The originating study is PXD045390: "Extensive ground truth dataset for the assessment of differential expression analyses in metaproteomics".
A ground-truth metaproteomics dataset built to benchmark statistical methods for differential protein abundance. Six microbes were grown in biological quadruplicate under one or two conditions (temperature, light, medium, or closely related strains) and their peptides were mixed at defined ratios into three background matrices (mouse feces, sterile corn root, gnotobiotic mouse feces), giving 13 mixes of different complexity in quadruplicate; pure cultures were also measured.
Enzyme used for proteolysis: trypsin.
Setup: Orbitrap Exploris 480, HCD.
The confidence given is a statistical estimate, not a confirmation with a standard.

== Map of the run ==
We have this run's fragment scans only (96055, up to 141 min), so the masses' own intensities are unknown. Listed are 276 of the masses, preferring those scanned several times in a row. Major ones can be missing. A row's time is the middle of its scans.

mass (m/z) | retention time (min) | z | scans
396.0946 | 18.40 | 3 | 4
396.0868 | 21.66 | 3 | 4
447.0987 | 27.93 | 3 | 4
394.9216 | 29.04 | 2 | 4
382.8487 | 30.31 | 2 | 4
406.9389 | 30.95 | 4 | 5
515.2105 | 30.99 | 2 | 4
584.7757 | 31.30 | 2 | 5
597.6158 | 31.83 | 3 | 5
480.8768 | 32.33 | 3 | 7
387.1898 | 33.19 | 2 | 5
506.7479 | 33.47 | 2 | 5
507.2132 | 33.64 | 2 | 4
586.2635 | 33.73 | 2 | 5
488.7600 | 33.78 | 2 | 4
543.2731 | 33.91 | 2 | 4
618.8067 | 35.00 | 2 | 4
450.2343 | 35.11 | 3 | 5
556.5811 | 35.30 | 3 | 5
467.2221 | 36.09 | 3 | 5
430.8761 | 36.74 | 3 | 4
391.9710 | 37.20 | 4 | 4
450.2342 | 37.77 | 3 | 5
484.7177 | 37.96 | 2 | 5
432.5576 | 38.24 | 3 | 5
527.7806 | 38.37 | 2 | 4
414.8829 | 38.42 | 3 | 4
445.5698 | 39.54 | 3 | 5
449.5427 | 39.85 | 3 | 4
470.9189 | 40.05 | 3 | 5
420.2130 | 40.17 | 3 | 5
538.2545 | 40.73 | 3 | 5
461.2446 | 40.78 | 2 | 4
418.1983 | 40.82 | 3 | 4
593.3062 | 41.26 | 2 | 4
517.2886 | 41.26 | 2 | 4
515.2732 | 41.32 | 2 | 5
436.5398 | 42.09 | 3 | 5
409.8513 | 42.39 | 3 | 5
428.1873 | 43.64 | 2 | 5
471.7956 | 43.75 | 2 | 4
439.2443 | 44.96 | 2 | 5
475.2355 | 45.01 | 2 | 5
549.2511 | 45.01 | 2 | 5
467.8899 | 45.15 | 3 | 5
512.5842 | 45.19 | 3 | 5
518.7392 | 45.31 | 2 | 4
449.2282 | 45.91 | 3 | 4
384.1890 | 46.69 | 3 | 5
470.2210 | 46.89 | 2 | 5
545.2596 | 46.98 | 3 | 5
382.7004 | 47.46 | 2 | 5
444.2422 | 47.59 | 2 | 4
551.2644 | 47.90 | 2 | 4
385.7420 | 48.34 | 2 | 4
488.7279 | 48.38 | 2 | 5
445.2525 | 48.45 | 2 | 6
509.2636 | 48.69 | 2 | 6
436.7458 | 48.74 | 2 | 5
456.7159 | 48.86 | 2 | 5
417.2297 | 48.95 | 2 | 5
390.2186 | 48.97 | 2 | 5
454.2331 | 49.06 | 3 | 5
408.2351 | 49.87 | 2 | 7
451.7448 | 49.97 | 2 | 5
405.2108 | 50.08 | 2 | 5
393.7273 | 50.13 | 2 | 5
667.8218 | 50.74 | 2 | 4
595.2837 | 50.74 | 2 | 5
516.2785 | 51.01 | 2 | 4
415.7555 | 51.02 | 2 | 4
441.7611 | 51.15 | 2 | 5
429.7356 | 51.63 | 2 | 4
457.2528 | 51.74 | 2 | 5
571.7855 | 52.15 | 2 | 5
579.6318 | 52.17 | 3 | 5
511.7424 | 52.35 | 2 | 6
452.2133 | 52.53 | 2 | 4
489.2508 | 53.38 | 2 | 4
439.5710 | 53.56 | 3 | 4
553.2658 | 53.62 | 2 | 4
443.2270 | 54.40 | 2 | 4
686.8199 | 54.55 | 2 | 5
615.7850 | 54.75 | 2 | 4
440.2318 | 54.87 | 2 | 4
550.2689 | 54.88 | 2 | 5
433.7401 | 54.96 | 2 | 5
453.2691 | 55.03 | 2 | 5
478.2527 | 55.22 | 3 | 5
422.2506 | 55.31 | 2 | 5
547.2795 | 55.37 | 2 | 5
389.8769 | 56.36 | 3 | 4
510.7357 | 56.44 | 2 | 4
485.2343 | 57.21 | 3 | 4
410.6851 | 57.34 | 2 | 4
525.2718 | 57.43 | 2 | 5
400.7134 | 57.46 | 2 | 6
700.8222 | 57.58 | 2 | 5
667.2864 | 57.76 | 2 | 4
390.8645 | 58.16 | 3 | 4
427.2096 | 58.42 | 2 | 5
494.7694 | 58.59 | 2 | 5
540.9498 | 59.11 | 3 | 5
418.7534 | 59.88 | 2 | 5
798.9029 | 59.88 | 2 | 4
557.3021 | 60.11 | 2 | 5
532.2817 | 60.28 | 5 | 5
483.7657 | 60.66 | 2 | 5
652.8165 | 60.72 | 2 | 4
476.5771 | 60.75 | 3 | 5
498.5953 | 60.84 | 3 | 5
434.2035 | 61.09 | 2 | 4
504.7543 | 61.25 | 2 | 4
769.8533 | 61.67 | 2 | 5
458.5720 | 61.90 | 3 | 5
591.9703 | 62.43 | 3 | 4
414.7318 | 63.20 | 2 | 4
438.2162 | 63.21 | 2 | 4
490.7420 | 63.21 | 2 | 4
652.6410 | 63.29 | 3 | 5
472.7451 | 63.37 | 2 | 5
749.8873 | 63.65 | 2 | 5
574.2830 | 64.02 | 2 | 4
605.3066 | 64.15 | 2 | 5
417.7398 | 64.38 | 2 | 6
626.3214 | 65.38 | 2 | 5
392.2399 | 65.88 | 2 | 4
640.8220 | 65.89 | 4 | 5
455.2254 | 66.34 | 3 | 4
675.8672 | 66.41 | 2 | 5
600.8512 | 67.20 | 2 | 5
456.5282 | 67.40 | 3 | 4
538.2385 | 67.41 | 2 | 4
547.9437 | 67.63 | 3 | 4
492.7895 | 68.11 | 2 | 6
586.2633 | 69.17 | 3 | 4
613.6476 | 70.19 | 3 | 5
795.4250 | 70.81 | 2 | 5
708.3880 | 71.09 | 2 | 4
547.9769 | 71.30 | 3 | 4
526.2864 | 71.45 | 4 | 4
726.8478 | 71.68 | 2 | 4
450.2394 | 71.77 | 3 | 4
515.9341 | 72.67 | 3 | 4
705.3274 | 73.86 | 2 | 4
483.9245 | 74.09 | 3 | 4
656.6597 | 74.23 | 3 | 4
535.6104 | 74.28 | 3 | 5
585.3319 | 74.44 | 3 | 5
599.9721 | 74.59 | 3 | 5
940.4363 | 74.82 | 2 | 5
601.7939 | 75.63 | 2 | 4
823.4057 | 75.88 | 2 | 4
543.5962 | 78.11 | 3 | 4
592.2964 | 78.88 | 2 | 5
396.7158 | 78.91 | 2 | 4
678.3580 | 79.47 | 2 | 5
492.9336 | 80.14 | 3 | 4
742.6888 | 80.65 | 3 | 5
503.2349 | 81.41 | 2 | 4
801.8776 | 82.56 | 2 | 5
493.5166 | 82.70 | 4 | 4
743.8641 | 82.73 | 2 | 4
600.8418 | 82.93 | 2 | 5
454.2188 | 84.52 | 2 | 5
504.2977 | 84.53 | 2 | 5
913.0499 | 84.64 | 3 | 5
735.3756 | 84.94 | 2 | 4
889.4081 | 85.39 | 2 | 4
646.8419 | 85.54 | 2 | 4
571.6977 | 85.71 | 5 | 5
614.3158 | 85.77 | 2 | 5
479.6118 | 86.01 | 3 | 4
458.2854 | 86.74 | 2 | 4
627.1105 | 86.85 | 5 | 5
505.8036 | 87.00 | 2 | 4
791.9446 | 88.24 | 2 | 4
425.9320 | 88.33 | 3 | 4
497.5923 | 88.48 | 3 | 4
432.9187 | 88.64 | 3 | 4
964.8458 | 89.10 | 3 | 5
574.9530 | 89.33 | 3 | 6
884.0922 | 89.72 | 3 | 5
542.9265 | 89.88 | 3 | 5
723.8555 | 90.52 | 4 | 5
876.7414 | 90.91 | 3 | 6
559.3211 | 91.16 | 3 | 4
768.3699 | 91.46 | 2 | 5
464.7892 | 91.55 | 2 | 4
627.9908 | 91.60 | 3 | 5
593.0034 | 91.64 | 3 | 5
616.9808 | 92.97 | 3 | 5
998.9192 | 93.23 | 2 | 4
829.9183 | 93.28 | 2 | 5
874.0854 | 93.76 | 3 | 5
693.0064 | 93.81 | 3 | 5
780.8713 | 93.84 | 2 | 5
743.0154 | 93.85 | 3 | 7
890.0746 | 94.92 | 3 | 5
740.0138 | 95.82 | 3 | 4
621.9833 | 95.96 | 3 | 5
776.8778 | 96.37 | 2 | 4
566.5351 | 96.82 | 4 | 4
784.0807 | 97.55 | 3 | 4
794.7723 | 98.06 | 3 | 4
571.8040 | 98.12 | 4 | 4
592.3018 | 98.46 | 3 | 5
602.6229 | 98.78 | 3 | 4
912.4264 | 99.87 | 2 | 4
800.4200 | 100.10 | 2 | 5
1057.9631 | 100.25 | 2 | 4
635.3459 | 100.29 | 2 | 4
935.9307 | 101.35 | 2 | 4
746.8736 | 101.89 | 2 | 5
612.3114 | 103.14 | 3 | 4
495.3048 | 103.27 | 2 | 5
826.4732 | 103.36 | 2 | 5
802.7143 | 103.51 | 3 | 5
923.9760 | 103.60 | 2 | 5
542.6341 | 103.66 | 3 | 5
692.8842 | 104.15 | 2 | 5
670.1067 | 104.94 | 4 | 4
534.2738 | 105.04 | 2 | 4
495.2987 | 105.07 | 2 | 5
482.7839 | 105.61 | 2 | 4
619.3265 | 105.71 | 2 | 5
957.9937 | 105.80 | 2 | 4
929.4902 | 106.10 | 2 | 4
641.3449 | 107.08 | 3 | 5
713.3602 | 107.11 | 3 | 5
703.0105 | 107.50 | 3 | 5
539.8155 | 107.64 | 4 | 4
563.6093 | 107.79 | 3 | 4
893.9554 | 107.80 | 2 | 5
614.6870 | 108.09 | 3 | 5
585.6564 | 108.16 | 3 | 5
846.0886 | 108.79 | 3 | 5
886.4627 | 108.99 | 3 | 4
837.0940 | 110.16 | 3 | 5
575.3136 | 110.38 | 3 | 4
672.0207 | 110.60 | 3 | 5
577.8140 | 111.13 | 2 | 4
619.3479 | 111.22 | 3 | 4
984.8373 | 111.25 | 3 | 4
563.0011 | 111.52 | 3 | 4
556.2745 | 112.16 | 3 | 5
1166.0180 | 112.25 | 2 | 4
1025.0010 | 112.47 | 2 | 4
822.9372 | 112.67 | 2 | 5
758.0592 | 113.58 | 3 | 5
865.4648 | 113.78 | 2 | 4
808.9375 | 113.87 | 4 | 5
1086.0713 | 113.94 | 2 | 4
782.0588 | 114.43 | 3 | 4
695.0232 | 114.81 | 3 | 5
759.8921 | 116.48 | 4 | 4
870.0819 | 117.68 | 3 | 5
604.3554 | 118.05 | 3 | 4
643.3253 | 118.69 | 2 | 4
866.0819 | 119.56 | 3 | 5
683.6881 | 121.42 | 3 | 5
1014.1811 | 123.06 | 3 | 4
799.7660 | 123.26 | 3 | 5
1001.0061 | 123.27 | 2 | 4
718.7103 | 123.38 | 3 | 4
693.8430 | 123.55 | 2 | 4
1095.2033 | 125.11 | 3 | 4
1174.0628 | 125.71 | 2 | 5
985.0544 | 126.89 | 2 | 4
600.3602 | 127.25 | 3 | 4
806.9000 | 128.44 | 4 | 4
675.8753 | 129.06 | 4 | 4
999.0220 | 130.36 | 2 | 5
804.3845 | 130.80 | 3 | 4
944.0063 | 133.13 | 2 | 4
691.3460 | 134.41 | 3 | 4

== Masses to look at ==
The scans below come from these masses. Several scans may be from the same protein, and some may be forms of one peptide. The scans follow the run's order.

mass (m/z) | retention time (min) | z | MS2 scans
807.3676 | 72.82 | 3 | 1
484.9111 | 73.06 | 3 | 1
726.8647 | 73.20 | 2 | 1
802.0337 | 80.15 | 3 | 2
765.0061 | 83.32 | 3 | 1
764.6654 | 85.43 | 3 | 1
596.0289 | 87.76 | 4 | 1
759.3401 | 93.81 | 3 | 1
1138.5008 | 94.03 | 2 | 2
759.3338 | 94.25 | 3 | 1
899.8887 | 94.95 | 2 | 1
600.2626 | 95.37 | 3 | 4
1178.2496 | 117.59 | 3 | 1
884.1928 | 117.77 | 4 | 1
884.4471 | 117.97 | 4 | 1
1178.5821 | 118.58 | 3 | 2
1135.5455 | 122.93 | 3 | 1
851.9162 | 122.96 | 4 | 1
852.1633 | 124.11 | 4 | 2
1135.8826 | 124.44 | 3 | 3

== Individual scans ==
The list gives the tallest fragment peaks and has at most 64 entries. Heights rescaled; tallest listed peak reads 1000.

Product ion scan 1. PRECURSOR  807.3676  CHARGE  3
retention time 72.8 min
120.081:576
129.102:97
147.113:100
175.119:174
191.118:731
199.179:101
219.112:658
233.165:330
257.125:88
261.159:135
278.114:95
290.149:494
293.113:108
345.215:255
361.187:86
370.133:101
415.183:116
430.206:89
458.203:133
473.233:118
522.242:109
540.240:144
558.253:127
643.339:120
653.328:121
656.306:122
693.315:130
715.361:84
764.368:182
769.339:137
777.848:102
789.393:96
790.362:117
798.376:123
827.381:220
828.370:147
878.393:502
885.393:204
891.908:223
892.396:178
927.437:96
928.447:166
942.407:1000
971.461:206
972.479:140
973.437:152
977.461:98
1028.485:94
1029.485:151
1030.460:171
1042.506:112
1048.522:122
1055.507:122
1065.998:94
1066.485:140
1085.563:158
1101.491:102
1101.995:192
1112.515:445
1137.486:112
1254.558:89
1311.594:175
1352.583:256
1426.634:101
Candidate: AFAANYEVQDGPDASGEM[Oxidation]FTRK
Match probability: 99%
Protein: Cytochrome c1 (petC, Q1MDK5, Rhizobium johnstonii)
What each peak is: 191.118 -> a2; 219.112 -> b2; 120.081 -> imm F; 290.149 -> b3; 891.908 -> y16^2; 827.381 -> y15^2; 971.461 -> y8; 1101.995 -> y20^2 M+1; 1311.594 -> y12; 1030.460 -> y18^2; 973.437 -> y17^2; 769.339 -> y14-NH3^2; 458.203 -> b5-NH3; 656.306 -> y12^2; 1042.506 -> y9; 1137.486 -> b21^2; 777.848 -> y14^2; 1101.491 -> y20^2; 1426.634 -> y13; 147.113 -> y1; 129.102 -> y1-H2O; 1254.558 -> y11; 257.125 -> AAN internal; 361.187 -> b4

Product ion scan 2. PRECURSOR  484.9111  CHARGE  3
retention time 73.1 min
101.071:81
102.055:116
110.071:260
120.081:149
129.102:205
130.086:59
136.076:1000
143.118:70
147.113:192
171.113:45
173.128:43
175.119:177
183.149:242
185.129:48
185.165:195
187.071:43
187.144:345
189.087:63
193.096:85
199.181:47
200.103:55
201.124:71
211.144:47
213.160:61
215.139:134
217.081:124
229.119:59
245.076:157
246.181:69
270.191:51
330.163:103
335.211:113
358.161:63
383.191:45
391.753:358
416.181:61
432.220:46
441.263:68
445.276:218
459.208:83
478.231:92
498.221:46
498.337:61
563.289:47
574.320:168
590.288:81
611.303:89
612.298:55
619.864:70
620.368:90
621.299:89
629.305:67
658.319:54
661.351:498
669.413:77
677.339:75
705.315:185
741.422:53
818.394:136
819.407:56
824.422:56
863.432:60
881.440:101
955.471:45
Candidate: TLDELGYSEAQVK
Match probability: 99%
Protein: Cytochrome c1 (petC, Q1MDK5, Rhizobium johnstonii)
What each peak is: 136.076 -> imm Y; 661.351 -> y6; 187.144 -> a2; 445.276 -> y4; 129.102 -> y1-H2O; 147.113 -> y1; 574.320 -> y5; 245.076 -> DE internal; 215.139 -> b2; 217.081 -> SE internal; 102.055 -> imm E; 330.163 -> b3; 881.440 -> y8; 611.303 -> b6-H2O; 459.208 -> b4; 101.071 -> imm Q; 201.124 -> LD-CO internal; 143.118 -> LG-CO internal; 246.181 -> y2; 189.087 -> SE-CO internal; 358.161 -> LDE internal; 416.181 -> SEAQ internal; 863.432 -> y8-H2O; 229.119 -> LD internal; 130.086 -> y1-NH3; 824.422 -> y7; 200.103 -> AQ internal; 432.220 -> y8-H2O^2; 171.113 -> LG internal

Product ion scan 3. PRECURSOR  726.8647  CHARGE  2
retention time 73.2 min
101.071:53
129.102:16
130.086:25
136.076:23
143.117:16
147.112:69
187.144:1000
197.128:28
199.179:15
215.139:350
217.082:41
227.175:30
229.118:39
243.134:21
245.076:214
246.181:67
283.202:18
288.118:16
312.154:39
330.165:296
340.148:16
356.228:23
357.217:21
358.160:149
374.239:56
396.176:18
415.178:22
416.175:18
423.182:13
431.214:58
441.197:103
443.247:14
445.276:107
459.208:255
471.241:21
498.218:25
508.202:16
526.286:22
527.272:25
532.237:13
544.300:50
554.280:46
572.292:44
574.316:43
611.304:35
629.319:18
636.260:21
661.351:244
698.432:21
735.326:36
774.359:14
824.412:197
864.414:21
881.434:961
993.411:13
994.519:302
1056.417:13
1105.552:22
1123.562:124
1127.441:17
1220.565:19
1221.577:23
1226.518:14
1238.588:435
The same neutral mass as scan 2, in a different charge state and at about the same time. Recurring here: that scan's b4, y1, y2, y4, y5, y6, y7 and y8.
Candidate: TLDELGYSEAQVK
Match probability: 99%
Protein: Cytochrome c1 (petC, Q1MDK5, Rhizobium johnstonii)
What each peak is: 187.144 -> a2; 881.434 -> y8; 1238.588 -> y11; 215.139 -> b2; 994.519 -> y9; 330.165 -> b3; 459.208 -> b4; 661.351 -> y6; 245.076 -> DE internal; 824.412 -> y7; 358.160 -> LDE internal; 1123.562 -> y10; 445.276 -> y4; 441.197 -> b4-H2O; 147.112 -> y1; 246.181 -> y2; 431.214 -> a4; 374.239 -> y3; 101.071 -> imm Q; 544.300 -> a5; 554.280 -> b5-H2O; 572.292 -> b5; 574.316 -> y5; 217.082 -> SE internal; 312.154 -> b3-H2O; 229.118 -> LD internal; 611.304 -> b6-H2O; 197.128 -> b2-H2O; 130.086 -> y1-NH3; 136.076 -> imm Y; 356.228 -> y3-H2O; 1105.552 -> y10-H2O; 243.134 -> EL internal; 471.241 -> LDEL internal; 357.217 -> y3-NH3; 864.414 -> y8-NH3; 416.175 -> SEAQ internal; 629.319 -> b6; 129.102 -> y1-H2O; 288.118 -> SEA internal; 340.148 -> LDE-H2O internal; 774.359 -> b7-H2O

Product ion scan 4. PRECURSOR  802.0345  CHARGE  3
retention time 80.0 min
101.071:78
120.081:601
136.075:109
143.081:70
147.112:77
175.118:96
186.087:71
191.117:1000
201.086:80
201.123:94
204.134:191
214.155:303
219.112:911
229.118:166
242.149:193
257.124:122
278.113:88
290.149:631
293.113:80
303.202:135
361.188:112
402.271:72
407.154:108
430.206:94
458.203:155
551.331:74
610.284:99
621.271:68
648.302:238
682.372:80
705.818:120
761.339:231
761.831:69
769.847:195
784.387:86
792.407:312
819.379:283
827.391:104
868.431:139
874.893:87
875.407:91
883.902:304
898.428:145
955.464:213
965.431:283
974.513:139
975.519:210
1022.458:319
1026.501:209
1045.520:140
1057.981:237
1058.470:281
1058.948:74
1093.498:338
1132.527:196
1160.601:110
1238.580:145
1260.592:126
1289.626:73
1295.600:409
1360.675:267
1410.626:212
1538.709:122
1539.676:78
Relative to scan 1, this peptide measures about 16.00 Da lighter. Shared peaks include that scan's b2, b3, b4 and y1. Shifted by that mass, divided by the ion's charge: scan 1's y8 to 955.464, y9 to 1026.501, y11 to 1238.580, y12 to 1295.600, y12^2 to 648.302.
Candidate: AFAANYEVQDGPDASGEMFTRK
Match probability: 99%
Protein: Cytochrome c1 (petC, Q1MDK5, Rhizobium johnstonii)
What each peak is: 191.117 -> a2; 219.112 -> b2; 290.149 -> b3; 120.081 -> imm F; 1295.600 -> y12; 1093.498 -> y20^2; 1022.458 -> y18^2; 883.902 -> y16^2; 819.379 -> y15^2; 965.431 -> y17^2; 648.302 -> y12^2; 1057.981 -> y19^2; 761.339 -> y14-NH3^2; 955.464 -> y8; 1410.626 -> y13; 1026.501 -> y9; 769.847 -> y14^2; 229.118 -> EV internal; 458.203 -> b5-NH3; 1238.580 -> y11; 868.431 -> y7; 257.124 -> AAN internal; 705.818 -> y13^2; 361.188 -> b4; 136.075 -> imm Y; 407.154 -> NYE internal; 201.123 -> EV-CO internal; 278.113 -> NY internal; 874.893 -> y16-H2O^2; 682.372 -> y5; 293.113 -> YE internal; 101.071 -> imm Q; 147.112 -> y1; 551.331 -> y4; 186.087 -> AN internal; 143.081 -> AA internal; 621.271 -> b6-NH3

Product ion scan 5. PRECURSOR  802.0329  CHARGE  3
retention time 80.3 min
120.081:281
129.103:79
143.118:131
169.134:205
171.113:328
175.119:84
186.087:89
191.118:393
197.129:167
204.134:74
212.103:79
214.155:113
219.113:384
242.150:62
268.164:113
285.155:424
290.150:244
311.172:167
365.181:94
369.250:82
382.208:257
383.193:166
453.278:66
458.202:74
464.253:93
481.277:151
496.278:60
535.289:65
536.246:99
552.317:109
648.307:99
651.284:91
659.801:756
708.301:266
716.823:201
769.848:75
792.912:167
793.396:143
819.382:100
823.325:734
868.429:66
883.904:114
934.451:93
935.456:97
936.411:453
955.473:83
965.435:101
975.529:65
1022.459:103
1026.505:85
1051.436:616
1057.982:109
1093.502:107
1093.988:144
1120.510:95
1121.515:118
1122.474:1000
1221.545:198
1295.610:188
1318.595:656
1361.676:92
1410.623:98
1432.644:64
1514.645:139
The same precursor as scan 4 and at about the same time. Shared peaks include that scan's y13, y14^2, y15^2, y16^2, y17^2, y18^2, y19^2 and y20^2.
Candidate: AFAANYEVQDGPDASGEMFTRK
Match probability: 99%
Protein: Cytochrome c1 (petC, Q1MDK5, Rhizobium johnstonii)
What each peak is: 191.118 -> a2; 219.113 -> b2; 120.081 -> imm F; 290.150 -> b3; 1221.545 -> y11-NH3; 1295.610 -> y12; 793.396 -> y6-H2O; 883.904 -> y16^2; 1057.982 -> y19^2; 1093.502 -> y20^2; 1022.459 -> y18^2; 965.435 -> y17^2; 819.382 -> y15^2; 648.307 -> y12^2; 1410.623 -> y13; 1026.505 -> y9; 955.473 -> y8; 129.103 -> y1-H2O; 769.848 -> y14^2; 458.202 -> b5-NH3; 868.429 -> y7
Further peaks fit a co-eluting peptide: VANPVADLDGDEMTR, 2+, precursor 801.87. Ions: 171.113 -> b2; 175.119 -> y1; 285.155 -> b3; 382.208 -> b4; 481.277 -> b5; 536.246 -> y4; 552.317 -> b6; 708.301 -> y6; 823.325 -> y7; 936.411 -> y8; 1051.436 -> y9; 1122.474 -> y10; 1318.595 -> y12; 1432.644 -> y13

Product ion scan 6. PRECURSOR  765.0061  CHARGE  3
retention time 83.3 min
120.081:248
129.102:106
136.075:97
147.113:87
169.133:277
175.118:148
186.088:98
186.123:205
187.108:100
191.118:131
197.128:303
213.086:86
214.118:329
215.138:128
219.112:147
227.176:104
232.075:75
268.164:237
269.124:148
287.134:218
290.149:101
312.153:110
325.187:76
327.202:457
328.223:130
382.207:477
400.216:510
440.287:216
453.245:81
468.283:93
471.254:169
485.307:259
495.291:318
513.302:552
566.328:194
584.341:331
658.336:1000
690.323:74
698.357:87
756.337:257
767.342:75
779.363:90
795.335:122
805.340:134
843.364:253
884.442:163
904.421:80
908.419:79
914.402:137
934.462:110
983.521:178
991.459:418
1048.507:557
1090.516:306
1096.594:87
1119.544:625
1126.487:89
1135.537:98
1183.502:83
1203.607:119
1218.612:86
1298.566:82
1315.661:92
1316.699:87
Candidate: AFAANYEVQDGPDASGEM[Oxidation]FTR selected as M+1
Match probability: 90%
Protein: Cytochrome c1 (petC, Q1MDK5, Rhizobium johnstonii)
What each peak is: 756.337 -> y6; 843.364 -> y7; 120.081 -> imm F; 175.118 -> y1; 219.112 -> b2; 914.402 -> y8; 191.118 -> a2; 290.149 -> b3; 136.075 -> imm Y; 779.363 -> y7-CH4SO; 1126.487 -> y10; 1183.502 -> y11

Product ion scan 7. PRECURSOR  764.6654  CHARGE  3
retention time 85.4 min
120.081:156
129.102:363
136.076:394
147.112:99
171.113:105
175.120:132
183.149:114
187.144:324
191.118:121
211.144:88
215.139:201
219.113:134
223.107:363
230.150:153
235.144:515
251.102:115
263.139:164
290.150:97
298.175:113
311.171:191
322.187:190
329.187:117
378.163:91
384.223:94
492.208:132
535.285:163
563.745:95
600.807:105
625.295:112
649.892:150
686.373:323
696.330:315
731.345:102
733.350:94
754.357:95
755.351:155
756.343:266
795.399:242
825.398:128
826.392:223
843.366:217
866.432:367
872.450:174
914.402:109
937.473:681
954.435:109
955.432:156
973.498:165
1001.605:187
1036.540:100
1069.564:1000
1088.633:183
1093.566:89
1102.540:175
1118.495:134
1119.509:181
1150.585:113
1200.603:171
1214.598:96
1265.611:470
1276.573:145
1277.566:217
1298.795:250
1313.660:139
Relative to scan 1, the neutral mass is about 128.11 Da lighter. The peaks in common include scan 1's b2 and b3. Moved by the same mass: scan 1's y8 to 843.366 (y7 here), y9 to 914.402 (y8 here).
Candidate: AFAANYEVQDGPDASGEM[Oxidation]FTR
Match probability: 90%
Protein: Cytochrome c1 (petC, Q1MDK5, Rhizobium johnstonii)
What each peak is: 136.076 -> imm Y; 843.366 -> y7; 1119.509 -> y11-CH4SO; 120.081 -> imm F; 219.113 -> b2; 175.120 -> y1; 191.118 -> a2; 914.402 -> y8; 290.150 -> b3; 563.745 -> y10^2
Further peaks fit a co-eluting peptide: YVDGGVAAVASTDFR, 2+, precursor 764.37. Ions: 263.139 -> b2; 322.187 -> y2; 378.163 -> b3; 492.208 -> b5; 625.295 -> y5; 696.330 -> y6; 733.350 -> b8; 795.399 -> y7; 866.432 -> y8; 937.473 -> y9; 1036.540 -> y10; 1093.566 -> y11; 1150.585 -> y12; 1265.611 -> y13

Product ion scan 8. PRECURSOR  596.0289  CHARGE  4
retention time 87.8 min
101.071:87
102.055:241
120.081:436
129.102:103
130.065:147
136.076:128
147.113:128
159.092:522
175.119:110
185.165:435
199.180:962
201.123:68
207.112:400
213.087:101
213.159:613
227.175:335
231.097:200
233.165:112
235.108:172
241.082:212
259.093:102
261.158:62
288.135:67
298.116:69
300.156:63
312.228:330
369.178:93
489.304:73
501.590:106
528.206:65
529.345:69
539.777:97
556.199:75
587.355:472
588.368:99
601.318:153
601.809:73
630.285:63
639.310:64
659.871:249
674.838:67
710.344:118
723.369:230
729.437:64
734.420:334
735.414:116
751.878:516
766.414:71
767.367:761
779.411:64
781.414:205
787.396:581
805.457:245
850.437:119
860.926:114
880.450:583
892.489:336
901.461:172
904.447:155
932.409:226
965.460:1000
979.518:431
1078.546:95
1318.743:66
Candidate: EEEWSFAGPFGHYDKGQLQR
Match probability: 99%
Protein: Cytochrome c1 (petC, Q1MDK5, Rhizobium johnstonii)
What each peak is: 787.396 -> y14^2; 159.092 -> imm W; 751.878 -> y13^2; 120.081 -> imm F; 102.055 -> a1; 723.369 -> y12^2; 241.082 -> b2-H2O; 231.097 -> a2; 904.447 -> y16^2; 136.076 -> imm Y; 860.926 -> y15^2; 175.119 -> y1; 501.590 -> y13^3; 259.093 -> b2; 101.071 -> imm Q; 556.199 -> b4-H2O; 674.838 -> y11^2; 729.437 -> y6
Further peaks fit a co-eluting peptide: LIDDM[Oxidation]VASALK, 2+, precursor 596.31. Ions: 147.113 -> y1; 227.175 -> b2; 489.304 -> y5; 588.368 -> y6; 850.437 -> y8; 965.460 -> y9; 1078.546 -> y10

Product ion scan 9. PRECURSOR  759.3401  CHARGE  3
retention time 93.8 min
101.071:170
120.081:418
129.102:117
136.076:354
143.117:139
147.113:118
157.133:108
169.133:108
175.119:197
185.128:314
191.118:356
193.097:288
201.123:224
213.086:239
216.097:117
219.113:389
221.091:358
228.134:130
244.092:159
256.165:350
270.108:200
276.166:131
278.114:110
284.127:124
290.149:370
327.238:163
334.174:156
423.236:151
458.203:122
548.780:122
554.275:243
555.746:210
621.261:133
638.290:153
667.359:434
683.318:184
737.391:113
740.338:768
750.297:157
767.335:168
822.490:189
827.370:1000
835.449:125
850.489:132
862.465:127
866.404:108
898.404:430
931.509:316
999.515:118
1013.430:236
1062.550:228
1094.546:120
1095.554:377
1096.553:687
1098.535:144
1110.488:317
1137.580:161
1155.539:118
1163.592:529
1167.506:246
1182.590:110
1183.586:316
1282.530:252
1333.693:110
Compared with scan 7, the neutral mass is about 15.98 Da lighter. Shared peaks include scan 7's b2, b3 and y1. Shifted by that mass, divided by the ion's charge: that scan's y10^2 to 555.746.
Candidate: AFAANYEVQDGPDASGEMFTR
Match probability: 99%
Protein: Cytochrome c1 (petC, Q1MDK5, Rhizobium johnstonii)
What each peak is: 827.370 -> y7; 740.338 -> y6; 898.404 -> y8; 120.081 -> imm F; 219.113 -> b2; 290.149 -> b3; 191.118 -> a2; 136.076 -> imm Y; 1110.488 -> y10; 1282.530 -> y12; 1167.506 -> y11; 554.275 -> y4; 213.086 -> PD internal; 1013.430 -> y9; 555.746 -> y10^2; 270.108 -> DGP internal; 175.119 -> y1; 683.318 -> y5; 101.071 -> imm Q; 767.335 -> b7; 244.092 -> QD internal; 638.290 -> b6; 423.236 -> y3; 621.261 -> b6-NH3; 276.166 -> y2; 228.134 -> VQ internal; 458.203 -> b5-NH3; 216.097 -> ASG internal; 278.114 -> NY internal; 866.404 -> b8

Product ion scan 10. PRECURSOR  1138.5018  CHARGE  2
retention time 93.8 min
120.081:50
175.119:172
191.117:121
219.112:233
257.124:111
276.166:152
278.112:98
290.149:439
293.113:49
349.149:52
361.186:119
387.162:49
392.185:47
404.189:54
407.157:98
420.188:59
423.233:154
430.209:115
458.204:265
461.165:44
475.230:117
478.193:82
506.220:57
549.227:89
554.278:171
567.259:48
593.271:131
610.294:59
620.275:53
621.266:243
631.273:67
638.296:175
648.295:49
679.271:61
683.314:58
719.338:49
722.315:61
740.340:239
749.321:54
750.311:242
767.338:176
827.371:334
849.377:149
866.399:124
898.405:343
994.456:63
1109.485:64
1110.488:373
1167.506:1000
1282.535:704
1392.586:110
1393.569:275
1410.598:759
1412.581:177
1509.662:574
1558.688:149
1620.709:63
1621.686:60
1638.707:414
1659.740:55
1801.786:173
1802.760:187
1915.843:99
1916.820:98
The same neutral mass as scan 9, at another charge and at about the same time. The peaks in common include that scan's y4, y5, y6, y7, y8, y10, y11 and y12.
Candidate: AFAANYEVQDGPDASGEMFTR
Match probability: 99%
Protein: Cytochrome c1 (petC, Q1MDK5, Rhizobium johnstonii)
What each peak is: 1167.506 -> y11; 1410.598 -> y13; 1282.535 -> y12; 1509.662 -> y14; 290.149 -> b3; 1638.707 -> y15; 1110.488 -> y10; 898.405 -> y8; 827.371 -> y7; 1393.569 -> y13-NH3; 458.204 -> b5-NH3; 621.266 -> b6-NH3; 750.311 -> b7-NH3; 740.340 -> y6; 219.112 -> b2; 767.338 -> b7; 638.296 -> b6; 1801.786 -> y16; 175.119 -> y1; 554.278 -> y4; 423.233 -> y3; 276.166 -> y2; 849.377 -> b8-NH3; 866.399 -> b8; 191.117 -> a2; 361.186 -> b4; 475.230 -> b5; 257.124 -> AAN internal; 1392.586 -> y13-H2O; 407.157 -> NYE internal; 278.112 -> NY internal; 478.193 -> ANYE internal; 1109.485 -> b10; 1620.709 -> y15-H2O; 994.456 -> b9; 1621.686 -> y15-NH3; 420.188 -> AANY internal; 610.294 -> a6; 683.314 -> y5; 506.220 -> NYEV internal; 749.321 -> b7-H2O; 404.189 -> FAAN internal; 620.275 -> b6-H2O; 349.149 -> ANY internal; 120.081 -> imm F; 293.113 -> YE internal

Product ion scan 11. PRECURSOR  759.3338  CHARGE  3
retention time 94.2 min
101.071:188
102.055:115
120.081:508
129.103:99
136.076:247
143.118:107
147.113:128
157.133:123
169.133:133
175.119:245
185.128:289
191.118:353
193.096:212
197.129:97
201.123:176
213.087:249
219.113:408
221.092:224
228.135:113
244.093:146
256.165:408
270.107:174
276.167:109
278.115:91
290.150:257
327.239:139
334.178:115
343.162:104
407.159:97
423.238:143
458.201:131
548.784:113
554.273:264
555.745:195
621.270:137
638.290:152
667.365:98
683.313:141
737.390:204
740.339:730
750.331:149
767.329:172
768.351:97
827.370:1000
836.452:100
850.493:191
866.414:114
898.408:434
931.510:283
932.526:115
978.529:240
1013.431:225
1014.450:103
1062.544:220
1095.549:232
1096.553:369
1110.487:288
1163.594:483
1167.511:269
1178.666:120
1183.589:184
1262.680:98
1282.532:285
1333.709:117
Same neutral mass as scan 10, in a different charge state and at about the same time. Recurring here: that scan's y4, y5, y6, y7, y8, y10, y11 and y12.
Candidate: AFAANYEVQDGPDASGEMFTR
Match probability: 99%
Protein: Cytochrome c1 (petC, Q1MDK5, Rhizobium johnstonii)
What each peak is: 827.370 -> y7; 740.339 -> y6; 120.081 -> imm F; 898.408 -> y8; 219.113 -> b2; 191.118 -> a2; 1110.487 -> y10; 1282.532 -> y12; 1167.511 -> y11; 554.273 -> y4; 290.150 -> b3; 213.087 -> PD internal; 136.076 -> imm Y; 175.119 -> y1; 1013.431 -> y9; 555.745 -> y10^2; 101.071 -> imm Q; 270.107 -> DGP internal; 767.329 -> b7; 638.290 -> b6; 244.093 -> QD internal; 423.238 -> y3; 683.313 -> y5; 621.270 -> b6-NH3; 458.201 -> b5-NH3; 102.055 -> imm E; 866.414 -> b8; 228.135 -> VQ internal; 276.167 -> y2; 343.162 -> VQD internal; 407.159 -> NYE internal; 278.115 -> NY internal

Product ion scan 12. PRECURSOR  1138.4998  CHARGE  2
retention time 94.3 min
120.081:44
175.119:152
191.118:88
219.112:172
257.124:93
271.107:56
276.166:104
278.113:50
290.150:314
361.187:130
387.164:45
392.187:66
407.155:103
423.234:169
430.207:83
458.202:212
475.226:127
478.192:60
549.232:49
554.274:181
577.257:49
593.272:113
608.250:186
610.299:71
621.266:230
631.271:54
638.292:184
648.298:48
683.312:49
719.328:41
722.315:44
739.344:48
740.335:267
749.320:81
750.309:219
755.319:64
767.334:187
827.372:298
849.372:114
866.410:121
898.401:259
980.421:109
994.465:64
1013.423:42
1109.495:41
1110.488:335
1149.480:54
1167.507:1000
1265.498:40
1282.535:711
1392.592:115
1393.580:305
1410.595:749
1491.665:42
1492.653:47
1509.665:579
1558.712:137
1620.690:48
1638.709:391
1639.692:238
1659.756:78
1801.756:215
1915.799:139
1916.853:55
Same precursor as scan 10 and at about the same time. The peaks in common include scan 10's y8, y10, y11, y12, y13, y14, y15 and y16.
Candidate: AFAANYEVQDGPDASGEMFTR
Match probability: 99%
Protein: Cytochrome c1 (petC, Q1MDK5, Rhizobium johnstonii)
What each peak is: 1167.507 -> y11; 1410.595 -> y13; 1282.535 -> y12; 1509.665 -> y14; 1638.709 -> y15; 1110.488 -> y10; 290.150 -> b3; 1393.580 -> y13-NH3; 827.372 -> y7; 740.335 -> y6; 898.401 -> y8; 621.266 -> b6-NH3; 750.309 -> b7-NH3; 1801.756 -> y16; 458.202 -> b5-NH3; 767.334 -> b7; 638.292 -> b6; 554.274 -> y4; 219.112 -> b2; 423.234 -> y3; 175.119 -> y1; 1915.799 -> y17; 361.187 -> b4; 475.226 -> b5; 866.410 -> b8; 1392.592 -> y13-H2O; 849.372 -> b8-NH3; 276.166 -> y2; 407.155 -> NYE internal; 257.124 -> AAN internal; 191.118 -> a2; 749.320 -> b7-H2O; 610.299 -> a6; 994.465 -> b9; 478.192 -> ANYE internal; 1149.480 -> b11-NH3; 278.113 -> NY internal; 683.312 -> y5; 739.344 -> a7; 1620.690 -> y15-H2O; 1492.653 -> y14-NH3; 120.081 -> imm F; 722.315 -> y6-H2O; 1491.665 -> y14-H2O; 1013.423 -> y9; 1109.495 -> b10; 1265.498 -> y12-NH3

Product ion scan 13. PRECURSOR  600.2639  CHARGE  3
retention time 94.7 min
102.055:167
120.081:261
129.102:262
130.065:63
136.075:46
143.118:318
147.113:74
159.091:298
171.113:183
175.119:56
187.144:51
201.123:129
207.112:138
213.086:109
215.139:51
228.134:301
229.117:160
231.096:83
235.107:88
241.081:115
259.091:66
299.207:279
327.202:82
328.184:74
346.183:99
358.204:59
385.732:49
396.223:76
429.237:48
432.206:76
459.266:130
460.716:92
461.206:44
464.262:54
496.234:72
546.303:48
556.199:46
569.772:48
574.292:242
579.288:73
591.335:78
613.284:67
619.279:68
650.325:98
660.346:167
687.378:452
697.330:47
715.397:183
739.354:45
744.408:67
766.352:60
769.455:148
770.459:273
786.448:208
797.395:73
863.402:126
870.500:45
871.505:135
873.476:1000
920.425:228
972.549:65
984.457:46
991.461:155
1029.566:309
Relative to scan 8, the neutral mass is about 582.32 Da lighter. Recurring here: scan 8's b2. Moved by the same mass, divided by the ion's charge: that scan's y12^2 to 432.206 (y7^2 here), y13^2 to 460.716 (y8^2 here), y14^2 to 496.234 (y9^2 here), y15^2 to 569.772 (y10^2 here), y16^2 to 613.284 (y11^2 here).
Candidate: EEEWSFAGPFGHYDK
Match probability: 99%
Protein: Cytochrome c1 (petC, Q1MDK5, Rhizobium johnstonii)
What each peak is: 159.091 -> imm W; 129.102 -> y1-H2O; 120.081 -> imm F; 920.425 -> y8; 102.055 -> a1; 991.461 -> y9; 863.402 -> y7; 241.081 -> b2-H2O; 460.716 -> y8^2; 231.096 -> a2; 432.206 -> y7^2; 147.113 -> y1; 496.234 -> y9^2; 619.279 -> y5; 613.284 -> y11^2; 259.091 -> b2; 766.352 -> y6; 569.772 -> y10^2; 136.075 -> imm Y; 556.199 -> b4-H2O
Further peaks fit a co-eluting peptide: RFLENPDQFADAFAR, 3+, precursor 599.63. Ions: 175.119 -> y1; 464.262 -> y4; 546.303 -> b4; 579.288 -> y5; 650.325 -> y6; 660.346 -> b5; 797.395 -> y7

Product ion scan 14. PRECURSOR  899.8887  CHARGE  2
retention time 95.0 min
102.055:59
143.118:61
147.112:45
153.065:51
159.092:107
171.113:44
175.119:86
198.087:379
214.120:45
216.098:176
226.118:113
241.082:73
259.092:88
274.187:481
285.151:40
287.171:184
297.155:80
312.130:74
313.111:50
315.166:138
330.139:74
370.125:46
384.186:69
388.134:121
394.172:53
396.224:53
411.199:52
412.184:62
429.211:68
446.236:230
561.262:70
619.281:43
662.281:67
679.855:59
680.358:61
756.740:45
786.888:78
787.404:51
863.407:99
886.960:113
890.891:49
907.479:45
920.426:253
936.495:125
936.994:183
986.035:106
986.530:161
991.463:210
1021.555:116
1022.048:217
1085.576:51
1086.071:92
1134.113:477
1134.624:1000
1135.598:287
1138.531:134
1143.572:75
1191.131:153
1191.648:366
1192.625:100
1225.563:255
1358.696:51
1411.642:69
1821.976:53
The same neutral mass as scan 13, at another charge and at about the same time. The peaks in common include scan 13's b2, y1, y5, y7, y8 and y9.
Candidate: EEEWSFAGPFGHYDK
Match probability: 99%
Protein: Cytochrome c1 (petC, Q1MDK5, Rhizobium johnstonii)
What each peak is: 1225.563 -> y11; 920.426 -> y8; 991.463 -> y9; 1138.531 -> y10; 388.134 -> b3; 226.118 -> AGP internal; 159.092 -> imm W; 863.407 -> y7; 259.092 -> b2; 241.082 -> b2-H2O; 561.262 -> y10-NH3^2; 1411.642 -> y12; 102.055 -> a1; 890.891 -> p-H2O^2; 370.125 -> b3-H2O; 147.112 -> y1; 619.281 -> y5

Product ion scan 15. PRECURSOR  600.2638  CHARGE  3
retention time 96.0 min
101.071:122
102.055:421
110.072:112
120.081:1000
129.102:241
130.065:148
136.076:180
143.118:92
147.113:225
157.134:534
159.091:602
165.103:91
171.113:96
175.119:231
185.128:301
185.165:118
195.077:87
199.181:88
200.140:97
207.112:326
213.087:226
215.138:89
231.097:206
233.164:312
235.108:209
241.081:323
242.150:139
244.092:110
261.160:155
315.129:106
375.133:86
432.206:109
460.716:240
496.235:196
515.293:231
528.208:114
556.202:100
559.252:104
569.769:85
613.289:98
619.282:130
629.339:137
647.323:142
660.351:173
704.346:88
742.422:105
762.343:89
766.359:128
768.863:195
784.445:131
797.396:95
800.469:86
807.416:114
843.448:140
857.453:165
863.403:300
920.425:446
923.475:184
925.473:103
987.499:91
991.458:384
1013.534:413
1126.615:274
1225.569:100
The same precursor as scan 13. Recurring here: scan 13's y7, y7^2, y8, y8^2, y9, y9^2, y10^2 and y11^2.
Candidate: EEEWSFAGPFGHYDK
Match probability: 99%
Protein: Cytochrome c1 (petC, Q1MDK5, Rhizobium johnstonii)
What each peak is: 120.081 -> imm F; 159.091 -> imm W; 920.425 -> y8; 102.055 -> a1; 991.458 -> y9; 207.112 -> SF-CO internal; 241.081 -> b2-H2O; 863.403 -> y7; 129.102 -> y1-H2O; 460.716 -> y8^2; 147.113 -> y1; 235.108 -> SF internal; 231.097 -> a2; 496.235 -> y9^2; 136.076 -> imm Y; 619.282 -> y5; 110.072 -> imm H; 432.206 -> y7^2; 556.202 -> b4-H2O; 1225.569 -> y11; 613.289 -> y11^2; 569.769 -> y10^2
Further peaks fit a co-eluting peptide: LAGADMIIGVDINPDRK, 3+, precursor 599.99. Ions: 185.128 -> b2; 242.150 -> b3; 515.293 -> y4; 559.252 -> b6; 629.339 -> y5; 742.422 -> y6; 857.453 -> y7; 1013.534 -> y9; 1126.615 -> y10

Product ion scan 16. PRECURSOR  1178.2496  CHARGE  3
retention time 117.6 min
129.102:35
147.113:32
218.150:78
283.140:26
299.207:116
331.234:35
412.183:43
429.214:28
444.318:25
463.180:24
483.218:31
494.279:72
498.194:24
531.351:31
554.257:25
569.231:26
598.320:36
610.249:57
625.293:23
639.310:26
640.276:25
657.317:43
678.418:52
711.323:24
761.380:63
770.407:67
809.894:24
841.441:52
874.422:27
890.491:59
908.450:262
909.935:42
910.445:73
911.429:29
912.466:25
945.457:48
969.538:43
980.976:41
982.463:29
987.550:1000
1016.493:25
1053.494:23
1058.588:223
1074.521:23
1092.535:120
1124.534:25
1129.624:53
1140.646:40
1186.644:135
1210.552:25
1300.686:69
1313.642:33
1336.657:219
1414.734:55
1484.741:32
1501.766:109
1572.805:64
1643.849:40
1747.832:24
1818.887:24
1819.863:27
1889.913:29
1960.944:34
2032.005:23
Candidate: KAVPSDYFPSPFPNAEAAAASNNGAAPPDFSLIAK
Match probability: 99%
Protein: Cytochrome c1 (petC, Q1MDK5, Rhizobium johnstonii)
What each peak is: 987.550 -> y9; 908.450 -> b8; 1058.588 -> y10; 1336.657 -> b12; 1186.644 -> y12; 1092.535 -> b10; 299.207 -> b3; 1501.766 -> y15; 218.150 -> y2; 910.445 -> b17^2 M+1; 494.279 -> y9^2; 1300.686 -> y13; 1572.805 -> y16; 761.380 -> b7; 890.491 -> y8; 610.249 -> PSDYF internal; 1414.734 -> y14; 1129.624 -> y11; 678.418 -> y6; 945.457 -> b18^2; 969.538 -> y9-H2O; 412.183 -> PNAE internal; 909.935 -> b17^2; 980.976 -> b19^2; 1643.849 -> y17; 598.320 -> b6; 129.102 -> y1-H2O; 331.234 -> y3; 1960.944 -> b19; 147.113 -> y1; 1484.741 -> y15-NH3; 483.218 -> PNAEA internal; 531.351 -> y5; 1889.913 -> b18; 429.214 -> FPSP internal; 874.422 -> b16^2; 283.140 -> PNA internal; 1016.493 -> b20^2; 554.257 -> PNAEAA internal; 444.318 -> y4; 1747.832 -> b16; 809.894 -> b15^2; 463.180 -> PSDY internal; 1074.521 -> b10-H2O

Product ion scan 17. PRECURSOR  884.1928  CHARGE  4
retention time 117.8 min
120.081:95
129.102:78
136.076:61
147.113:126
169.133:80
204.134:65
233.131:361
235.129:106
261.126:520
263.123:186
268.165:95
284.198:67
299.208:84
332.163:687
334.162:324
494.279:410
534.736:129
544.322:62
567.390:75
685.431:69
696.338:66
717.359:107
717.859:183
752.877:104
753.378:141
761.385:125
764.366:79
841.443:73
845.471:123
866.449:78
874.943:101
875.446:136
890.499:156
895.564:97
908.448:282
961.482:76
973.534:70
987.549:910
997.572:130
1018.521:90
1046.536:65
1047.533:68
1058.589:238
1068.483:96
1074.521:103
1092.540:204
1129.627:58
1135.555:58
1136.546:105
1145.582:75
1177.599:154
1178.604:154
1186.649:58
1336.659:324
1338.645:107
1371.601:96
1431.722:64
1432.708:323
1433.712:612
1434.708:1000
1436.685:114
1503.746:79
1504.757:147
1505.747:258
Candidate: KAVPSDYFPSPFPNAEAAAASNNGAAPPDFSLIAK selected as M+1
Match probability: 70%
Alternatives: KAVPSDYFPSPFPNAEAAAASNN[Deamidated]GAAPPDFSLIAK (prob. 10%)
Protein: Cytochrome c1 (petC, Q1MDK5, Rhizobium johnstonii)
What each peak is under the best match: 1434.708 -> b13 M+1; 987.549 -> y9; 332.163 -> FPS internal; 1433.712 -> b13; 494.279 -> y9^2; 1336.659 -> b12; 908.448 -> b8; 1058.589 -> y10; 1092.540 -> b10; 717.859 -> b13^2 M+1; 890.499 -> y8; 147.113 -> y1; 761.385 -> b7; 717.359 -> b13^2; 1074.521 -> b10-H2O; 120.081 -> imm F; 268.165 -> AVP internal; 299.208 -> b3; 129.102 -> y1-H2O; 136.076 -> imm Y; 1129.627 -> y11; 1186.649 -> y12

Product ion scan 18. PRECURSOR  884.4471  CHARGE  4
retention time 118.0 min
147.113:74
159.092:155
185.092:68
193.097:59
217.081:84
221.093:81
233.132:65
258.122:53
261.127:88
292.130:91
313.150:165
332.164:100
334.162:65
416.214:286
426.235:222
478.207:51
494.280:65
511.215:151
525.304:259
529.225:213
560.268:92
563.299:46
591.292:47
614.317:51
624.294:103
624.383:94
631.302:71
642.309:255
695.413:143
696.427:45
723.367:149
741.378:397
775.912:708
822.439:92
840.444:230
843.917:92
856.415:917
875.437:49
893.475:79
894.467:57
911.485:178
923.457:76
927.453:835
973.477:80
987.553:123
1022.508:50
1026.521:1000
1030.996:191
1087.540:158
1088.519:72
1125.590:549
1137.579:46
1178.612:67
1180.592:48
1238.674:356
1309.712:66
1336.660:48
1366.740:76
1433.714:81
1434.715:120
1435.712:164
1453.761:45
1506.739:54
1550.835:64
Candidate: KAVPSDYFPSPFPNAEAAAASNNGAAPPDFSLIAK selected as M+2
Match probability: 35%
Alternatives: KAVPSDYFPSPFPNAEAAAASNN[Deamidated]GAAPPDFSLIAK selected as M+1 (prob. 5%)
Protein: Cytochrome c1 (petC, Q1MDK5, Rhizobium johnstonii), if the peptide is right
What each peak is under the best match: 1435.712 -> b13 M+2; 987.553 -> y9; 1434.715 -> b13 M+1; 1433.714 -> b13; 147.113 -> y1; 494.280 -> y9^2; 1336.660 -> b12

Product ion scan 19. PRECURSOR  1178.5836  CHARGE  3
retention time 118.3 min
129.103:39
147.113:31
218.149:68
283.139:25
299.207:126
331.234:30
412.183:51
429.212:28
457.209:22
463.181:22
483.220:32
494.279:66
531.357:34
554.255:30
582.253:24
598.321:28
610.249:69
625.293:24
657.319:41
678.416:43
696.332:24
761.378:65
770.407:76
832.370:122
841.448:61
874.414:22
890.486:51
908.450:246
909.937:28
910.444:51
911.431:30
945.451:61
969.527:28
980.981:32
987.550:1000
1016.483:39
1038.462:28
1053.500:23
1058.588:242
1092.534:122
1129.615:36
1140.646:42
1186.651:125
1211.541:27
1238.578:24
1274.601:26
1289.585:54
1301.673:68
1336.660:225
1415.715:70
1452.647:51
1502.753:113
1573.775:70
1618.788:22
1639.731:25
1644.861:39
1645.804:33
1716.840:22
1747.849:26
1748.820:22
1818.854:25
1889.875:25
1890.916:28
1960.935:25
Compared with scan 16, this peptide measures about 1.00 Da heavier. The peaks in common include that scan's y5, y6, y8, y9, y9^2, y10, y11 and y12. Moved by the same mass: scan 16's y13 to 1301.673, y14 to 1415.715, y15 to 1502.753, y16 to 1573.775.
Candidate: KAVPSDYFPSPFPNAEAAAASNN[Deamidated]GAAPPDFSLIAK
Match probability: 98%
Protein: Cytochrome c1 (petC, Q1MDK5, Rhizobium johnstonii)
What each peak is: 987.550 -> y9; 908.450 -> b8; 1058.588 -> y10; 1336.660 -> b12; 299.207 -> b3; 1186.651 -> y12; 1092.534 -> b10; 1502.753 -> y15; 1573.775 -> y16; 1415.715 -> y14; 610.249 -> PSDYF internal; 218.149 -> y2; 1301.673 -> y13; 494.279 -> y9^2; 761.378 -> b7; 945.451 -> b18^2; 412.183 -> PNAE internal; 910.444 -> b17^2 M+1; 890.486 -> y8; 678.416 -> y6; 657.319 -> PPDFSL internal; 1016.483 -> b20^2; 129.103 -> y1-H2O; 1129.615 -> y11; 531.357 -> y5; 483.220 -> PNAEA internal; 980.981 -> b19^2; 147.113 -> y1; 331.234 -> y3; 554.255 -> PNAEAA internal; 969.527 -> y9-H2O; 429.212 -> FPSP internal; 909.937 -> b17^2; 598.321 -> b6; 1747.849 -> b16; 1818.854 -> b17; 1889.875 -> b18; 283.139 -> PNA internal; 1960.935 -> b19; 1238.578 -> b25^2; 874.414 -> b16^2; 463.181 -> PSDY internal; 457.209 -> PPDF internal; 1618.788 -> b15

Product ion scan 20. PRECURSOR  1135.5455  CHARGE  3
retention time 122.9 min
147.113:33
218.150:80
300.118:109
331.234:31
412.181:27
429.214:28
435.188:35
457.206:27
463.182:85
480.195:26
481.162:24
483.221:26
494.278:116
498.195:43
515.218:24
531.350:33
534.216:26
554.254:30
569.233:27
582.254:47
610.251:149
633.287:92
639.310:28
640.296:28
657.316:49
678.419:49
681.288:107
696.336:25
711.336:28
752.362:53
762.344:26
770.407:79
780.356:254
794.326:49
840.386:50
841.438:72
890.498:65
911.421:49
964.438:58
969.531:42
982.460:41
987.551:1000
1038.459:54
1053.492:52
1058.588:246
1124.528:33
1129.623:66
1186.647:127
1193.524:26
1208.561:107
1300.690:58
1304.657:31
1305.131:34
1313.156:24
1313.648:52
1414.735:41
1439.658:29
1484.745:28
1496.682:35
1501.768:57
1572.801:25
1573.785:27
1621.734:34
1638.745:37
Relative to scan 16, the neutral mass is about 128.11 Da lighter. Shared peaks include that scan's y9^2, y10, y11, y12, y13, y14, y15 and y16. Moved by the same mass: that scan's b8 to 780.356 (b7 here), b10 to 964.438 (b9 here), b12 to 1208.561 (b11 here).
Candidate: AVPSDYFPSPFPNAEAAAASNNGAAPPDFSLIAK
Match probability: 90%
Protein: Cytochrome c1 (petC, Q1MDK5, Rhizobium johnstonii)
What each peak is: 987.551 -> y9; 780.356 -> b7; 1058.588 -> y10; 610.251 -> PSDYF internal; 1186.647 -> y12; 494.278 -> y9^2; 300.118 -> PSD internal; 1208.561 -> b11; 633.287 -> b6; 463.182 -> PSDY internal; 218.150 -> y2; 1129.623 -> y11; 890.498 -> y8; 1300.690 -> y13; 964.438 -> b9; 1501.768 -> y15; 752.362 -> a7; 1313.648 -> y27^2 M+1; 678.419 -> y6; 969.531 -> y9-H2O; 1414.735 -> y14; 147.113 -> y1; 531.350 -> y5; 331.234 -> y3; 554.254 -> PNAEAA internal; 429.214 -> FPSP internal; 1484.745 -> y15-NH3; 412.181 -> PNAE internal; 457.206 -> PPDF internal; 483.221 -> PNAEA internal; 762.344 -> b7-H2O; 1572.801 -> y16; 1313.156 -> y27^2

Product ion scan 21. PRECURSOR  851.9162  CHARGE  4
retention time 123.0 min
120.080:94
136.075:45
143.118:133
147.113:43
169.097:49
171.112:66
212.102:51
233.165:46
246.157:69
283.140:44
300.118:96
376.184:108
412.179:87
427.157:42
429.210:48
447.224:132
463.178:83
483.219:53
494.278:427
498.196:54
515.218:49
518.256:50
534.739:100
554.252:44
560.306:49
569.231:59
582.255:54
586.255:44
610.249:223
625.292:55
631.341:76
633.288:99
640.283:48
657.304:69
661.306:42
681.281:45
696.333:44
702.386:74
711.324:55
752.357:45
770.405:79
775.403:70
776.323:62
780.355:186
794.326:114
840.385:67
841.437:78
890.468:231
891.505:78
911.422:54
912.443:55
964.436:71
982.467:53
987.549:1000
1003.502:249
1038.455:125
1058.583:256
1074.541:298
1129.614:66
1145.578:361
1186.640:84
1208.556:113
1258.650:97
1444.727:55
The same neutral mass as scan 20, at another charge and at about the same time. Shared peaks include that scan's b9, b11, y1, y9, y9^2, y10, y11 and y12.
Candidate: AVPSDYFPSPFPNAEAAAASNNGAAPPDFSLIAK
Match probability: 90%
Protein: Cytochrome c1 (petC, Q1MDK5, Rhizobium johnstonii)
What each peak is: 987.549 -> y9; 494.278 -> y9^2; 1058.583 -> y10; 610.249 -> PSDYF internal; 780.355 -> b7; 143.118 -> a2; 1208.556 -> b11; 633.288 -> b6; 300.118 -> PSD internal; 120.080 -> imm F; 412.179 -> PNAE internal; 1186.640 -> y12; 463.178 -> PSDY internal; 964.436 -> b9; 171.112 -> b2; 1129.614 -> y11; 483.219 -> PNAEA internal; 429.210 -> FPSP internal; 752.357 -> a7; 136.075 -> imm Y; 283.140 -> PNA internal; 554.252 -> PNAEAA internal; 147.113 -> y1

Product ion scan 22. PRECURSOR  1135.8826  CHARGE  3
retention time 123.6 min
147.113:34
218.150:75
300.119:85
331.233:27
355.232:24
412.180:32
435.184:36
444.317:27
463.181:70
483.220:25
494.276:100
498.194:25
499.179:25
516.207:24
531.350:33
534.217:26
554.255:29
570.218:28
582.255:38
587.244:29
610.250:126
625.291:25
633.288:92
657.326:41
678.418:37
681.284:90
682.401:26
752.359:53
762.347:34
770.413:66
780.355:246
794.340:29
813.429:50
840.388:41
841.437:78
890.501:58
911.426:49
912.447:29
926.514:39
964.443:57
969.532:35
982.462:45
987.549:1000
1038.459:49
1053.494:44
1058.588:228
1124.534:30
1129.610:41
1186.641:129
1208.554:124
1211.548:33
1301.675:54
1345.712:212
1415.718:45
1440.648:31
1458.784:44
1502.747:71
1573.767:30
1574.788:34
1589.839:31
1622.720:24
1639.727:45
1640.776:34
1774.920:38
Against scan 21, the neutral mass is about 0.99 Da heavier. Shared peaks include that scan's b7, b9, b11, y1, y9, y9^2, y10 and y12.
Candidate: AVPSDYFPSPFPNAEAAAASNN[Deamidated]GAAPPDFSLIAK
Match probability: 98%
Protein: Cytochrome c1 (petC, Q1MDK5, Rhizobium johnstonii)
What each peak is: 987.549 -> y9; 780.355 -> b7; 1058.588 -> y10; 1186.641 -> y12; 610.250 -> PSDYF internal; 1208.554 -> b11; 494.276 -> y9^2; 633.288 -> b6; 300.119 -> PSD internal; 218.150 -> y2; 1502.747 -> y15; 463.181 -> PSDY internal; 890.501 -> y8; 964.443 -> b9; 1301.675 -> y13; 752.359 -> a7; 1415.718 -> y14; 657.326 -> PPDFSL internal; 678.418 -> y6; 969.532 -> y9-H2O; 762.347 -> b7-H2O; 147.113 -> y1; 531.350 -> y5; 412.180 -> PNAE internal; 1573.767 -> y16; 554.255 -> PNAEAA internal; 331.233 -> y3; 444.317 -> y4; 483.220 -> PNAEA internal

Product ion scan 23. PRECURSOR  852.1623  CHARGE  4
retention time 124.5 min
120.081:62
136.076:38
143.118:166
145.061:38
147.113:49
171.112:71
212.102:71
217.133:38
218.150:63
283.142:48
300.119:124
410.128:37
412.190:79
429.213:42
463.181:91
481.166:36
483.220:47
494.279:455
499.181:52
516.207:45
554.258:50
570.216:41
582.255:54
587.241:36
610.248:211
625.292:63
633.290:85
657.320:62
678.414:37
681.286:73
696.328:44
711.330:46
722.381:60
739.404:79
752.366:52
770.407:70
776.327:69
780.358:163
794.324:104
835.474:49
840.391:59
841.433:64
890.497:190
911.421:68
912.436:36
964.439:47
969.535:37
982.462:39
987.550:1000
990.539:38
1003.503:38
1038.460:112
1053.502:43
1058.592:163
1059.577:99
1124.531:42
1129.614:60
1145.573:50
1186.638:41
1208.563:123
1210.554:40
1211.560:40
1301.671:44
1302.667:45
The same neutral mass as scan 22, in a different charge state. Shared peaks include that scan's y2, y6, y8, y9, y9^2, y10, y12 and y13.
Candidate: AVPSDYFPSPFPNAEAAAASNN[Deamidated]GAAPPDFSLIAK
Match probability: 85%
Protein: Cytochrome c1 (petC, Q1MDK5, Rhizobium johnstonii)
What each peak is: 987.550 -> y9; 494.279 -> y9^2; 610.248 -> PSDYF internal; 890.497 -> y8; 143.118 -> a2; 1058.592 -> y10; 780.358 -> b7; 300.119 -> PSD internal; 1208.563 -> b11; 463.181 -> PSDY internal; 633.290 -> b6; 212.102 -> PN internal; 171.112 -> b2; 218.150 -> y2; 120.081 -> imm F; 657.320 -> PPDFSL internal; 1129.614 -> y11; 554.258 -> PNAEAA internal; 147.113 -> y1; 964.439 -> b9; 483.220 -> PNAEA internal; 1302.667 -> y13 M+1; 1301.671 -> y13; 429.213 -> FPSP internal; 1186.638 -> y12; 136.076 -> imm Y; 969.535 -> y9-H2O; 678.414 -> y6

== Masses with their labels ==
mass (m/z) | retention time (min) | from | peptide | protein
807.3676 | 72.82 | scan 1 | AFAANYEVQDGPDASGEM[Oxidation]FTRK | petC
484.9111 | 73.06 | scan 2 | TLDELGYSEAQVK | petC
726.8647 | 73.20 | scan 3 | TLDELGYSEAQVK | petC
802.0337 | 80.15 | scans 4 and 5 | AFAANYEVQDGPDASGEMFTRK | petC
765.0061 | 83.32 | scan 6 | AFAANYEVQDGPDASGEM[Oxidation]FTR selected as M+1 | petC
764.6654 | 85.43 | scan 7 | AFAANYEVQDGPDASGEM[Oxidation]FTR | petC
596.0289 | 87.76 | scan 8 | EEEWSFAGPFGHYDKGQLQR | petC
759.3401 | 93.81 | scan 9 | AFAANYEVQDGPDASGEMFTR | petC
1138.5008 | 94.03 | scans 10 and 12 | AFAANYEVQDGPDASGEMFTR | petC
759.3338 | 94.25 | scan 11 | AFAANYEVQDGPDASGEMFTR | petC
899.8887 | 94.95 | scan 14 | EEEWSFAGPFGHYDK | petC
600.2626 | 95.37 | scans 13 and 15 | EEEWSFAGPFGHYDK | petC
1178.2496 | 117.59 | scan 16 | KAVPSDYFPSPFPNAEAAAASNNGAAPPDFSLIAK | petC
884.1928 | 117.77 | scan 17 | KAVPSDYFPSPFPNAEAAAASNNGAAPPDFSLIAK selected as M+1 (uncertain) | petC
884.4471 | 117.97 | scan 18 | KAVPSDYFPSPFPNAEAAAASNNGAAPPDFSLIAK selected as M+2 (only a guess) | petC, if the peptide is right
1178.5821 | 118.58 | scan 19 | KAVPSDYFPSPFPNAEAAAASNN[Deamidated]GAAPPDFSLIAK | petC
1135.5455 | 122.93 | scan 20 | AVPSDYFPSPFPNAEAAAASNNGAAPPDFSLIAK | petC
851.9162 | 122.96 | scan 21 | AVPSDYFPSPFPNAEAAAASNNGAAPPDFSLIAK | petC
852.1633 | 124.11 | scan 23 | AVPSDYFPSPFPNAEAAAASNN[Deamidated]GAAPPDFSLIAK | petC
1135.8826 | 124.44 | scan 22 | AVPSDYFPSPFPNAEAAAASNN[Deamidated]GAAPPDFSLIAK | petC

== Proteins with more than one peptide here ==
- Scans 1, 2, 3, 4, 5, 6, 7, 8, 9, 10, 11, 12, 13, 14, 15, 16, 17, 19, 20, 21, 22 and 23: 7 peptides of Cytochrome c1 (petC, Q1MDK5, Rhizobium johnstonii). These scans cover residues 52-71 and 93-161 of its 294 residues. Scan 18 may belong here too.